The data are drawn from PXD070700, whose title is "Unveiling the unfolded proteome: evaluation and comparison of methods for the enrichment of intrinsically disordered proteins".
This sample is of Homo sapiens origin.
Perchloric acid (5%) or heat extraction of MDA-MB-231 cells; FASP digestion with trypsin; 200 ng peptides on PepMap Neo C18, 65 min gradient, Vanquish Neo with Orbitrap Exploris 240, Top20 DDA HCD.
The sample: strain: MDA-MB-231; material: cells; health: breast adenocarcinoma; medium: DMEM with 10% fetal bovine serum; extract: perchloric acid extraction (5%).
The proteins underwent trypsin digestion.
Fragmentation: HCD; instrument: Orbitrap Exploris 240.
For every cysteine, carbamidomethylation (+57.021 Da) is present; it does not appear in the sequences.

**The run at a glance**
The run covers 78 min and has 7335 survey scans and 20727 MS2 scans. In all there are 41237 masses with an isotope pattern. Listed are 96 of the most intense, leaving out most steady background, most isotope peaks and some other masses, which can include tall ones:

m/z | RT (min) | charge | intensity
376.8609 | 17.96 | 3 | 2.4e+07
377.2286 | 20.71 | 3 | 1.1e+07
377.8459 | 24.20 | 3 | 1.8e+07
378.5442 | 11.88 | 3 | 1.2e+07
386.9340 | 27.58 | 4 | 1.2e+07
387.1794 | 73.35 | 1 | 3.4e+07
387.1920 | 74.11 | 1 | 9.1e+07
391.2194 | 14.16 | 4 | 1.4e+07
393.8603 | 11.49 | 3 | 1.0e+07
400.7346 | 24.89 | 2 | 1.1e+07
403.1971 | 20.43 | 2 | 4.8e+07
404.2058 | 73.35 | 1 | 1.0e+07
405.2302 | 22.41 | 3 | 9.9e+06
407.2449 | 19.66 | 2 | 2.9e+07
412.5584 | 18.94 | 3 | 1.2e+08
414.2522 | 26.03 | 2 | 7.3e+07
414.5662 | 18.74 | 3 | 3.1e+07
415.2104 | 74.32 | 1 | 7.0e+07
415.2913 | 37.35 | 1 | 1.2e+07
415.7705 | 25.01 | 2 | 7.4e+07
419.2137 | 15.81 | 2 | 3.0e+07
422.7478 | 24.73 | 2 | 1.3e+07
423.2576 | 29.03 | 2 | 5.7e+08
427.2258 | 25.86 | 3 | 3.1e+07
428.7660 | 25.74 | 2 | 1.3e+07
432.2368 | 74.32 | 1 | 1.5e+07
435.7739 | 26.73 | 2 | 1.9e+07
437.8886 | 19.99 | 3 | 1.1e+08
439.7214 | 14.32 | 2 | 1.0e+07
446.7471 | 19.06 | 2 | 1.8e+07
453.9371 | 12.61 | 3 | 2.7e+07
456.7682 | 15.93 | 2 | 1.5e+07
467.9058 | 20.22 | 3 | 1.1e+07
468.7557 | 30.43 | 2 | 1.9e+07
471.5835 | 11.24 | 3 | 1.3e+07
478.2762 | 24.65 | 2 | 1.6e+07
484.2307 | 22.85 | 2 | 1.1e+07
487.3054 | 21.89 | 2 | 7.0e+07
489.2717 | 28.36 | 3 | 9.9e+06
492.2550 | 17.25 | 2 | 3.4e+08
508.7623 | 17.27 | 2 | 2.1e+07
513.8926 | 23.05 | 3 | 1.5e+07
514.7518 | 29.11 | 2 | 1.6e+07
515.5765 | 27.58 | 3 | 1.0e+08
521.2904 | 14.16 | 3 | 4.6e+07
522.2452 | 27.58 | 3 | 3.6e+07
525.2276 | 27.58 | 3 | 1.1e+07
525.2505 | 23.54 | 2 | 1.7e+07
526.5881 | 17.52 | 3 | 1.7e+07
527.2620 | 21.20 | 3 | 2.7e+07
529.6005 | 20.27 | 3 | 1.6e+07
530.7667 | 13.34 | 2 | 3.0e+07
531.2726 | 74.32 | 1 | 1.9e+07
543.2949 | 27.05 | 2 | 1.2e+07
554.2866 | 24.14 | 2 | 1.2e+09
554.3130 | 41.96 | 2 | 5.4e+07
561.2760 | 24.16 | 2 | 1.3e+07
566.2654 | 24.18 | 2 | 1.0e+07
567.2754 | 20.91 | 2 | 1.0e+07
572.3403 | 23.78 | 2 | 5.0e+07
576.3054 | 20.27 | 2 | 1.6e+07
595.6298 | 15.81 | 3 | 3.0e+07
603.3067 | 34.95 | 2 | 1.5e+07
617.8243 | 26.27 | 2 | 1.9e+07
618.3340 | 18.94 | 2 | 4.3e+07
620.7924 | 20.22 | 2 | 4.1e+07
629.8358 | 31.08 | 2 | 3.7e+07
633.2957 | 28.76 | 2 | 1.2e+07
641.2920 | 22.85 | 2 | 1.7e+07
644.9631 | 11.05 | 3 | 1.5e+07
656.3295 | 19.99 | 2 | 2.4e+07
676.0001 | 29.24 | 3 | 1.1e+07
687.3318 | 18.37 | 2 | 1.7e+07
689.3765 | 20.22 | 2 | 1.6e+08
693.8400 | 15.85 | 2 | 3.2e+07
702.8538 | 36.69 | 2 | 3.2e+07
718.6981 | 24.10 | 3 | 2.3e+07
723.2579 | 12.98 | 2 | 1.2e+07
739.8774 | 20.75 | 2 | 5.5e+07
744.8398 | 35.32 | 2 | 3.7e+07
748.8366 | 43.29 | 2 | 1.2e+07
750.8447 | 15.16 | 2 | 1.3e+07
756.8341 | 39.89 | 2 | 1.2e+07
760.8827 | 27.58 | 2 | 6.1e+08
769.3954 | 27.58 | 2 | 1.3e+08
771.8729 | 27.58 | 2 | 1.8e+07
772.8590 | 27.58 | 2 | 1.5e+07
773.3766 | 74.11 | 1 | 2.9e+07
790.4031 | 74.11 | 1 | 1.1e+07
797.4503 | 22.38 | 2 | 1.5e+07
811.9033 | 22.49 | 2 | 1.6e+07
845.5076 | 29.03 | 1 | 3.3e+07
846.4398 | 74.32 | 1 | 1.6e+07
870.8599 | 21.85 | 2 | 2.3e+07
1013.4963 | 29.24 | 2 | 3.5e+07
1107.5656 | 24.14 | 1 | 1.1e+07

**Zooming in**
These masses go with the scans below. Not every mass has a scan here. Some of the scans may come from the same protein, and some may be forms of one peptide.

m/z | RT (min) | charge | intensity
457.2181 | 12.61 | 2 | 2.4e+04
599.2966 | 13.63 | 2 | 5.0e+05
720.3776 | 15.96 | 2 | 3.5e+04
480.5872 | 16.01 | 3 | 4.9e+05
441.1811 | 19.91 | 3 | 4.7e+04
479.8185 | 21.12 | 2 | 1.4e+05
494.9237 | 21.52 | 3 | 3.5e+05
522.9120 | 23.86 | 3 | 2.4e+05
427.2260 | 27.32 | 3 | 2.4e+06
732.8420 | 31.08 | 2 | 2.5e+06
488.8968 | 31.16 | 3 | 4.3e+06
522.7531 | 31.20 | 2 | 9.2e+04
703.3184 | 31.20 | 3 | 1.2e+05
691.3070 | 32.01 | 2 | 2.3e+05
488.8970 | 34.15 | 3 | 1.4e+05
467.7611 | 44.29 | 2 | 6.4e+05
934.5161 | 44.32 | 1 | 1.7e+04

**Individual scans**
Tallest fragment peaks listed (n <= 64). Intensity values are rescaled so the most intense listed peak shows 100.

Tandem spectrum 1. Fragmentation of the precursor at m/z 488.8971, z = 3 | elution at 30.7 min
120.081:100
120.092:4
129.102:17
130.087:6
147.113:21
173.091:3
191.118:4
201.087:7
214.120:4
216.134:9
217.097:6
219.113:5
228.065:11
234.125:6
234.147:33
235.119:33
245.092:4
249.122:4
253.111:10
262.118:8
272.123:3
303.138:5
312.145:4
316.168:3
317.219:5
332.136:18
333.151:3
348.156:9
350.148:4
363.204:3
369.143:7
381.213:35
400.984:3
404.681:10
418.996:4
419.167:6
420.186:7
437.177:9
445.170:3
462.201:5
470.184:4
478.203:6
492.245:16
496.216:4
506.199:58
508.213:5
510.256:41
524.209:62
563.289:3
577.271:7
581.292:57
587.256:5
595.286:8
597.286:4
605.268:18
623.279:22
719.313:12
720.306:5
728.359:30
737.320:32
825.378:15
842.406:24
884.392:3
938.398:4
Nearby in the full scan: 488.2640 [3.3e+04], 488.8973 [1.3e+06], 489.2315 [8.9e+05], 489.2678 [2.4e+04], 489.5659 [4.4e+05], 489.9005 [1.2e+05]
Shortlist:
#1 HPDSSVNFAEFSK (0.99)
Source protein: High mobility group protein B2 (HMGB2, P26583)
Fragment ions:
147.113: y1
234.147: y2
381.213: y3
510.256: y4
581.292: y5
728.359: y6
842.406: y7
235.119: b2
350.148: b3
437.177: b4
524.209: b5
623.279: b6
312.145: b6++
737.320: b7
884.392: b8
129.102: y1-H2O
130.087: y1-NH3
216.134: y2-H2O
363.204: y3-H2O
492.245: y4-H2O
825.378: y7-NH3
332.136: b3-H2O
419.167: b4-H2O
506.199: b5-H2O
605.268: b6-H2O
303.138: b6-H2O++
719.313: b7-H2O
938.398: b9-NH3
496.216: a5
595.286: a6
173.091: internal AE-CO
191.118: internal FA-CO
201.087: internal AE
214.120: internal VN
219.113: internal FA
234.125: internal NF-CO
262.118: internal NF
348.156: internal FAE
462.201: internal NFAE
120.081: imm F

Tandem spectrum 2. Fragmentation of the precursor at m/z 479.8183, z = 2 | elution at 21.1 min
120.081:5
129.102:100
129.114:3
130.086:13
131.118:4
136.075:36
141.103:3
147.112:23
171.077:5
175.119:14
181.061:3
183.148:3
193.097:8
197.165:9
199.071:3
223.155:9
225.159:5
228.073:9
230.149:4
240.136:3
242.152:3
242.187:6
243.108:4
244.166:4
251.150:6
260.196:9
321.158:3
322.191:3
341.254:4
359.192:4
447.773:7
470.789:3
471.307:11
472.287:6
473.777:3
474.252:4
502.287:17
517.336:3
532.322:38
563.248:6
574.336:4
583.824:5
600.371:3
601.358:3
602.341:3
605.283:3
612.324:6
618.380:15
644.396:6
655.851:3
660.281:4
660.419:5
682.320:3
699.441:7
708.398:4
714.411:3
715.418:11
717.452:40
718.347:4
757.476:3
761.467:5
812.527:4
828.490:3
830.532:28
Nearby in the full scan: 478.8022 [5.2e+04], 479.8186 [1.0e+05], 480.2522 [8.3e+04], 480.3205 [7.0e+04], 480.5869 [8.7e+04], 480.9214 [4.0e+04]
Shortlist:
#1 KIVTSLGLK (0.99)
Source protein: Elongation factor-like GTPase 1 (EFL1, Q7Z2Z2)
Fragment ions:
147.112: y1
260.196: y2
517.336: y5
618.380: y6
717.452: y7
830.532: y8
242.187: b2
341.254: b3
699.441: b7
812.527: b8
129.102: y1-H2O
130.086: y1-NH3
600.371: y6-H2O
601.358: y6-NH3
225.159: b2-NH3
471.307: p-NH3++
359.192: internal TSLG

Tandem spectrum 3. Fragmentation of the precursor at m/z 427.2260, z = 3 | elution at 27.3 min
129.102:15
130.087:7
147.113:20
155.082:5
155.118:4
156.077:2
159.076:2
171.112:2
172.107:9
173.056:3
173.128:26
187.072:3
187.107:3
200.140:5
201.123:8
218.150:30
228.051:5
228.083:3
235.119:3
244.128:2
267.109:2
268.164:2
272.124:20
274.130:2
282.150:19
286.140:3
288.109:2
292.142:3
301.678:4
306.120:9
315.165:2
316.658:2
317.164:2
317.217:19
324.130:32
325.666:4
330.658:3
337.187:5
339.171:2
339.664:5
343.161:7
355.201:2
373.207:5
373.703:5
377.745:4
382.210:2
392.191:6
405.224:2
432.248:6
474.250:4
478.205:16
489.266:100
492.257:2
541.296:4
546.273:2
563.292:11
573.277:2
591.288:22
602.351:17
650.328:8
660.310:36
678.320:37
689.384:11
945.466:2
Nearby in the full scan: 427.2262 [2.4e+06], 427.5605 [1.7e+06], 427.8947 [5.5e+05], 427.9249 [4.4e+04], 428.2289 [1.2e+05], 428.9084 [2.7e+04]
Shortlist:
#1 GEHPGLSIGDVAK (0.99)
Source protein: High mobility group protein B1 (HMGB1, P09429) (or a close relative)
Fragment ions:
147.113: y1
218.150: y2
317.217: y3
432.248: y4
489.266: y5
602.351: y6
301.678: y6++
689.384: y7
187.072: b2
324.130: b3
478.205: b5
591.288: b6
678.320: b7
339.664: b7++
129.102: y1-H2O
130.087: y1-NH3
200.140: y2-H2O
201.123: y2-NH3
306.120: b3-H2O
573.277: b6-H2O
660.310: b7-H2O
330.658: b7-H2O++
159.076: a2
563.292: a6
650.328: a7
155.082: internal PG
171.112: internal GL
173.056: internal GD
235.119: internal HP
267.109: internal EH
268.164: internal PGL
272.124: internal GDV
286.140: internal IGD
292.142: internal HPG
343.161: internal GDVA
405.224: internal HPGL

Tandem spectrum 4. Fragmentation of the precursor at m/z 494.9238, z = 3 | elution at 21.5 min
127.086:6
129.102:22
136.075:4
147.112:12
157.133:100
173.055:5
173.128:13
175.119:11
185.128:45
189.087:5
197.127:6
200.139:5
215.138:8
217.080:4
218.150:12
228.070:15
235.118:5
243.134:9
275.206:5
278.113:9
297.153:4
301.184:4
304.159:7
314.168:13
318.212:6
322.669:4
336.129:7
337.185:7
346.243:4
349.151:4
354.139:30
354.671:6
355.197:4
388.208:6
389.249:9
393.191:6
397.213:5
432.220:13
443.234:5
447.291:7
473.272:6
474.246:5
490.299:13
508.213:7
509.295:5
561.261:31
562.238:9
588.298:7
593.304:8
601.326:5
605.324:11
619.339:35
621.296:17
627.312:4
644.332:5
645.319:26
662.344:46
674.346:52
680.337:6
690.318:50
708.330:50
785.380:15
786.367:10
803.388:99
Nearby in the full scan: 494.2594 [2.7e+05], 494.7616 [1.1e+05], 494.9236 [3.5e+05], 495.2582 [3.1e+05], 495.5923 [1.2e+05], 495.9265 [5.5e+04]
Shortlist:
#1 SEHPGLSIGDTAK(carb)K (0.90)
Source protein: High mobility group protein B2 (HMGB2, P26583)
Fragment ions:
147.112: y1
318.212: y2
389.249: y3
490.299: y4
605.324: y5
662.344: y6
217.080: b2
354.139: b3
508.213: b5
621.296: b6
708.330: b7
354.671: b7++
129.102: y1-H2O
301.184: y2-NH3
473.272: y4-NH3
588.298: y5-NH3
644.332: y6-H2O
645.319: y6-NH3
322.669: y6-H2O++
336.129: b3-H2O
690.318: b7-H2O
189.087: a2
593.304: a6
680.337: a7
355.197: internal PGLS

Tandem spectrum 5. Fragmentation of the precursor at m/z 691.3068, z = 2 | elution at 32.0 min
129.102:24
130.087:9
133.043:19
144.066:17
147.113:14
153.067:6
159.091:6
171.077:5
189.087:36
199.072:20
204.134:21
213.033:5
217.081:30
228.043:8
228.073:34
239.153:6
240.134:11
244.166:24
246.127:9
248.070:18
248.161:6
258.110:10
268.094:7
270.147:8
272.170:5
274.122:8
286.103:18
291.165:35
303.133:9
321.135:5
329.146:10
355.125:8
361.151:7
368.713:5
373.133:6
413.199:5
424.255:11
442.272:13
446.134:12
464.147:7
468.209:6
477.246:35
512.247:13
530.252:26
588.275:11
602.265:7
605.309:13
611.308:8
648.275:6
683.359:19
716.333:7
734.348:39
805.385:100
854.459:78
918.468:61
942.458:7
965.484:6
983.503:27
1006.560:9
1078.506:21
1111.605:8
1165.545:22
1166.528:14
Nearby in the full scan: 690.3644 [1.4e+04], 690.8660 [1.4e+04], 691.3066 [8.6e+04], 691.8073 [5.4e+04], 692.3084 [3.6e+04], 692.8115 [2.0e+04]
Shortlist:
#1 DTSCLAEQWSGK (0.99)
Source protein: Protein canopy homolog 3 (CNPY3, Q9BT09)
Fragment ions:
147.113: y1
204.134: y2
291.165: y3
477.246: y4
605.309: y5
734.348: y6
805.385: y7
918.468: y8
1078.506: y9
1165.545: y10
217.081: b2
464.147: b4
648.275: b6
129.102: y1-H2O
130.087: y1-NH3
588.275: y5-NH3
716.333: y6-H2O
199.072: b2-H2O
286.103: b3-H2O
446.134: b4-H2O
189.087: a2
246.127: internal CL-CO
248.070: internal SC
258.110: internal EQ
274.122: internal CL
329.146: internal AEQ
133.043: imm C(cam)
159.091: imm W

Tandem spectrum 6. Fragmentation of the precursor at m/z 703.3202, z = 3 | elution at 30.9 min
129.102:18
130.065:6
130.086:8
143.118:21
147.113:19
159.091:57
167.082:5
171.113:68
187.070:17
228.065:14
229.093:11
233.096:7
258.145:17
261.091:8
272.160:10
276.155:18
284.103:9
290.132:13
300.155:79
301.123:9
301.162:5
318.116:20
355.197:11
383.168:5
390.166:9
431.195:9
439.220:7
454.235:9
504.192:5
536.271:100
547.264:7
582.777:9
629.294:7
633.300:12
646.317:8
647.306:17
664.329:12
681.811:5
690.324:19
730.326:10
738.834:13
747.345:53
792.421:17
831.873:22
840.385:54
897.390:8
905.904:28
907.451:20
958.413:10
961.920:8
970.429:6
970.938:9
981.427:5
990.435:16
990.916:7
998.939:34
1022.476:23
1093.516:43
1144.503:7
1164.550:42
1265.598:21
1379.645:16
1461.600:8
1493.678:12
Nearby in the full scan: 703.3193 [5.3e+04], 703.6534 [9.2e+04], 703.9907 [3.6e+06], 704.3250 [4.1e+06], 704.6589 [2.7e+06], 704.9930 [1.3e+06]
Shortlist:
#1 LGE(-h2o)M(ox)WNNTAADDKQPYEK (0.90)
Source protein: High mobility group protein B1 (HMGB1, P09429)
Fragment ions:
147.113: y1
276.155: y2
439.220: y3
536.271: y4
664.329: y5
792.421: y6
907.451: y7
1022.476: y8
1093.516: y9
547.264: y9++
1164.550: y10
582.777: y10++
1265.598: y11
633.300: y11++
1379.645: y12
690.324: y12++
1493.678: y13
747.345: y13++
840.385: y14++
171.113: b2
981.427: b17++
129.102: y1-H2O
130.086: y1-NH3
258.145: y2-H2O
646.317: y5-H2O
647.306: y5-NH3
681.811: y12-NH3++
738.834: y13-NH3++
831.873: y14-NH3++
143.118: a2
187.070: internal AD
229.093: internal NN
390.166: internal PYE
159.091: imm W

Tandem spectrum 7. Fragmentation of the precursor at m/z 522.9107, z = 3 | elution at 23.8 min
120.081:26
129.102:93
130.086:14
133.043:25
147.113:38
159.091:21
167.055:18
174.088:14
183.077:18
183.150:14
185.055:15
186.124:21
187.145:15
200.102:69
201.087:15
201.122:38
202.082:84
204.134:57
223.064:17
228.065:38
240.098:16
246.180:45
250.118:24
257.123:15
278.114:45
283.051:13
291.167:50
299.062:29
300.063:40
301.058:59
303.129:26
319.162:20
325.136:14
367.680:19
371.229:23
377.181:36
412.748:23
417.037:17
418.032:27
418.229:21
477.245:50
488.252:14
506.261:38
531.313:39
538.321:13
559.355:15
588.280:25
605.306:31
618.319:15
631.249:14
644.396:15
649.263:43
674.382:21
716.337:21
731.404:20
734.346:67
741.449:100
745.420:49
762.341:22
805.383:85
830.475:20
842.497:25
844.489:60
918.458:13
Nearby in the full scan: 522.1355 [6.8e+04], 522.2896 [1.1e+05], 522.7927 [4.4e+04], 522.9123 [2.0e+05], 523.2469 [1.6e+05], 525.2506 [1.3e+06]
Against scan 5, this peptide measures about 185.11 Da heavier. Shared peaks include that scan's y1, y2, y3, y4, y5, y6, y7 and y8. Moved by the same mass: scan 5's b4 to 649.263 (b6 here).
Shortlist:
#1 GKDTSCLAEQWSGK (0.99)
Source protein: Protein canopy homolog 3 (CNPY3, Q9BT09)
Fragment ions:
147.113: y1
204.134: y2
291.167: y3
477.245: y4
605.306: y5
734.346: y6
367.680: y6++
805.383: y7
918.458: y8
186.124: b2
649.263: b6
325.136: b6++
762.341: b7
129.102: y1-H2O
130.086: y1-NH3
588.280: y5-NH3
716.337: y6-H2O
631.249: b6-H2O
133.043: imm C(cam)
159.091: imm W

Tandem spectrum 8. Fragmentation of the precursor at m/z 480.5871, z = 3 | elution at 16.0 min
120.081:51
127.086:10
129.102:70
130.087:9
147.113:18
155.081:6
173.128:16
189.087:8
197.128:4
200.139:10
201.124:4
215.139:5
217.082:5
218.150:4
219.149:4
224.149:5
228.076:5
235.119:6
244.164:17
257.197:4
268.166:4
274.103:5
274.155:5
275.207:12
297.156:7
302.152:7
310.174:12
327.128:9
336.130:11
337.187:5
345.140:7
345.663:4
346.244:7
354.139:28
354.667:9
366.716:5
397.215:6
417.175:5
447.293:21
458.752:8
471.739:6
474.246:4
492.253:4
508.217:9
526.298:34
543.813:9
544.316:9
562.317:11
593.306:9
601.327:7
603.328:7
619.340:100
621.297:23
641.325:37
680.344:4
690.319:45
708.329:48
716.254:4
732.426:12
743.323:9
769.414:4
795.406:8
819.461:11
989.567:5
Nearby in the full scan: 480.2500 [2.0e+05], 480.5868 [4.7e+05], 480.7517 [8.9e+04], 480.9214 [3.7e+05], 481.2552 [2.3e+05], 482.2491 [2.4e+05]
Compared with scan 4, this peptide measures about 43.01 Da lighter. Shared peaks include that scan's b2, b3, b5, b6, b7, b7++ and y1. Moved by the same mass: that scan's y2 to 275.207, y3 to 346.244, y4 to 447.293, y5 to 562.317, y6 to 619.340.
Shortlist:
#1 SEHPGLSIGDTAKK (0.99)
Source protein: High mobility group protein B2 (HMGB2, P26583)
Fragment ions:
147.113: y1
275.207: y2
346.244: y3
447.293: y4
224.149: y4++
562.317: y5
619.340: y6
310.174: y6++
732.426: y7
366.716: y7++
819.461: y8
989.567: y10
543.813: y11++
217.082: b2
354.139: b3
508.217: b5
621.297: b6
708.329: b7
354.667: b7++
129.102: y1-H2O
130.087: y1-NH3
257.197: y2-H2O
544.316: y5-H2O
601.327: y6-H2O
603.328: y12-H2O++
336.130: b3-H2O
302.152: b6-H2O++
690.319: b7-H2O
345.663: b7-H2O++
189.087: a2
593.306: a6
127.086: internal PG-CO
155.081: internal PG
173.128: internal LS-CO
200.139: internal AK
201.124: internal LS
235.119: internal HP
268.166: internal PGL
274.103: internal GDT
345.140: internal GDTA

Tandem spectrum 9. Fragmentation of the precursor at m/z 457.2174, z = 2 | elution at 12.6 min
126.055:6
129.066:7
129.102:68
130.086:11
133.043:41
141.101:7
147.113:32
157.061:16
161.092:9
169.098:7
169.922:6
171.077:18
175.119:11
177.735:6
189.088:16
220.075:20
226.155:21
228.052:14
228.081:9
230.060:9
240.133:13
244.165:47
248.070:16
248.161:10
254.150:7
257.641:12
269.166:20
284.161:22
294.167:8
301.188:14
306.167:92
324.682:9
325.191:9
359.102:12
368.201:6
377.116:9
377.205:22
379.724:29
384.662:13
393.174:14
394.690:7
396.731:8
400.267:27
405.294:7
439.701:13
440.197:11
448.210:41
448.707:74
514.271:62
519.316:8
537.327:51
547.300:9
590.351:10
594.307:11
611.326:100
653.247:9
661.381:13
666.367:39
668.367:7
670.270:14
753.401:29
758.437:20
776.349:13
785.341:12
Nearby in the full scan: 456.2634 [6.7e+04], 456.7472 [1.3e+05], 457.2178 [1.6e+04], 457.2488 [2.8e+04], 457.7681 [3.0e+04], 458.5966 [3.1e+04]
Shortlist:
#1 CSEHRPK (0.99)
Source protein: High mobility group protein B2 (HMGB2, P26583)
Fragment ions:
147.113: y1
244.165: y2
400.267: y3
537.327: y4
269.166: y4++
666.367: y5
753.401: y6
377.205: y6++
248.070: b2
377.116: b3
670.270: b5
129.102: y1-H2O
130.086: y1-NH3
226.155: y2-H2O
519.316: y4-H2O
324.682: y5-H2O++
368.201: y6-H2O++
230.060: b2-H2O
359.102: b3-H2O
653.247: b5-NH3
133.043: a1
220.075: a2
448.210: p-H2O++
448.707: p-NH3++
294.167: internal HR

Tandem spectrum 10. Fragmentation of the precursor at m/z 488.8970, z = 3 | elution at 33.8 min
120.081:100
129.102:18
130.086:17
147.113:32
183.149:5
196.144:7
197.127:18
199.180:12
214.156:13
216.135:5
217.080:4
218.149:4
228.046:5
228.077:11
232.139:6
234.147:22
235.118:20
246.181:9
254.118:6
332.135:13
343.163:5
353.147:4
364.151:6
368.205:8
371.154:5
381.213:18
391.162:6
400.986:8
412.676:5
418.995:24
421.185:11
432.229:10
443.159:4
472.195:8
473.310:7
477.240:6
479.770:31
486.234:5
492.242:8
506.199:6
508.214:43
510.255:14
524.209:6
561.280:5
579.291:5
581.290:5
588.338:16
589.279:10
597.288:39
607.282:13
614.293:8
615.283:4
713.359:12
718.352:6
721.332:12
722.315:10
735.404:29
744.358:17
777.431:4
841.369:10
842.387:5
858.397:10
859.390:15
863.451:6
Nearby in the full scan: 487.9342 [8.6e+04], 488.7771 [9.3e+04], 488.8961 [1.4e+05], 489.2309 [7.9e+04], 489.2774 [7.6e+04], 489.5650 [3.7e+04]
Shortlist:
#1 HPDASVNFSEFSK (0.99)
Source protein: High mobility group protein B1 (HMGB1, P09429)
Fragment ions:
147.113: y1
234.147: y2
381.213: y3
510.255: y4
597.288: y5
744.358: y6
858.397: y7
235.118: b2
421.185: b4
508.214: b5
607.282: b6
721.332: b7
129.102: y1-H2O
130.086: y1-NH3
216.135: y2-H2O
492.242: y4-H2O
841.369: y7-NH3
332.135: b3-H2O
589.279: b6-H2O
579.291: a6
217.080: internal SE
364.151: internal FSE
371.154: internal PDAS
120.081: imm F

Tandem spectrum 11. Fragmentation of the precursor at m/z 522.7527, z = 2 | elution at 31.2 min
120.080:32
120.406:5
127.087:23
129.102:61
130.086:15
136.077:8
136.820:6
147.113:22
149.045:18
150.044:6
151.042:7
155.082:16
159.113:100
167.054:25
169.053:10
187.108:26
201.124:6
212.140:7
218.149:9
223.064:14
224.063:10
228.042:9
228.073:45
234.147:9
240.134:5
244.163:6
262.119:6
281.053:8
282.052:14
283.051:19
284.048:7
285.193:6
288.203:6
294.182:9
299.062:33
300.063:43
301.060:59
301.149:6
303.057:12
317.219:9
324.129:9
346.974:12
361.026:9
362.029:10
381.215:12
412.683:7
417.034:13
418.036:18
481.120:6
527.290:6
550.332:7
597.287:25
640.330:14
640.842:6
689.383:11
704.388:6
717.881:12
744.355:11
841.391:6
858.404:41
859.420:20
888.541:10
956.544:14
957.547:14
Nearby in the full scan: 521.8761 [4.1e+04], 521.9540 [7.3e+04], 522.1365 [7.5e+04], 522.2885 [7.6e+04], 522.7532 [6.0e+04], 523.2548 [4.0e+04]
Relative to scan 10, this peptide measures about 420.18 Da lighter. The peaks in common include that scan's y1, y2, y3, y5, y6 and y7. Shifted by that mass: that scan's b6 to 187.108 (b2 here), b7 to 301.149 (b3 here).
Shortlist:
#1 SVNFSEFSK (0.99)
Source protein: High mobility group protein B1 (HMGB1, P09429)
Fragment ions:
147.113: y1
234.147: y2
381.215: y3
597.287: y5
744.355: y6
858.404: y7
187.108: b2
301.149: b3
129.102: y1-H2O
130.086: y1-NH3
159.113: a2
120.080: imm F

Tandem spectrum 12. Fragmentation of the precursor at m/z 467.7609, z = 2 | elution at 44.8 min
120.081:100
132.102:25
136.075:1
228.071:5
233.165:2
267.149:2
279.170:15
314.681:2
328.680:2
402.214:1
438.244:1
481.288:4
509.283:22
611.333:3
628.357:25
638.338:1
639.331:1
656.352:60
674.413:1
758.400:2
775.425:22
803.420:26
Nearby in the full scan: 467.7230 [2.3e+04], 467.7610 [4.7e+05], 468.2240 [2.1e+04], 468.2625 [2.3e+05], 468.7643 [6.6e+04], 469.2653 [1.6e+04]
Shortlist:
#1 RPPSAFFL (0.95)
Source protein: High mobility group protein B1 (HMGB1, P09429) (or a close relative)
Fragment ions:
132.102: y1
279.170: y2
438.244: b4
509.283: b5
656.352: b6
328.680: b6++
803.420: b7
402.214: b7++
638.338: b6-H2O
639.331: b6-NH3
481.288: a5
628.357: a6
775.425: a7
120.081: imm F

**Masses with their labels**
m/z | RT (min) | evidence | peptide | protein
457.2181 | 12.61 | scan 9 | CSEHRPK | HMGB2
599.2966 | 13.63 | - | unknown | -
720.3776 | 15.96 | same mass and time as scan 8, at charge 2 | SEHPGLSIGDTAKK | HMGB2
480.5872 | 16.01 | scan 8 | SEHPGLSIGDTAKK | HMGB2
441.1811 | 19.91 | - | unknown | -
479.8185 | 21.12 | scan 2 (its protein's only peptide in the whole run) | KIVTSLGLK | EFL1 (rests on one peptide)
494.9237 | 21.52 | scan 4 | SEHPGLSIGDTAK(carb)K | HMGB2
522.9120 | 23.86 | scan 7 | GKDTSCLAEQWSGK | CNPY3
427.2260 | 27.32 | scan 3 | GEHPGLSIGDVAK | HMGB1 (or a close relative)
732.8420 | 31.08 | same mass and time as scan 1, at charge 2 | HPDSSVNFAEFSK | HMGB2
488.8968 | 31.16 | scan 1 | HPDSSVNFAEFSK | HMGB2
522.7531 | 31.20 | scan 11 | SVNFSEFSK | HMGB1
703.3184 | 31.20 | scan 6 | LGE(-h2o)M(ox)WNNTAADDKQPYEK | HMGB1
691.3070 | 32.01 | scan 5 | DTSCLAEQWSGK | CNPY3
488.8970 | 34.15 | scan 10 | HPDASVNFSEFSK | HMGB1
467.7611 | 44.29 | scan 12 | RPPSAFFL | HMGB1 (or a close relative)
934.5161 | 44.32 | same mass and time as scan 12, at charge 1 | RPPSAFFL | HMGB1 (or a close relative)

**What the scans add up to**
- Scans 1, 4, 8 and 9: 3 peptides of High mobility group protein B2 (HMGB2, P26583). These scans cover residues 31-43, 106-112 and 115-128 of its 209 residues.
- Scans 3, 6, 10, 11 and 12: 5 peptides of High mobility group protein B1 (HMGB1, P09429). These scans cover residues 31-43, 97-104, 115-127 and 129-146 of its 215 residues. 2 of the peptides could also come from a close relative.
- Scans 5 and 7: 2 peptides of Protein canopy homolog 3 (CNPY3, Q9BT09). These scans cover residues 201-214 of its 278 residues.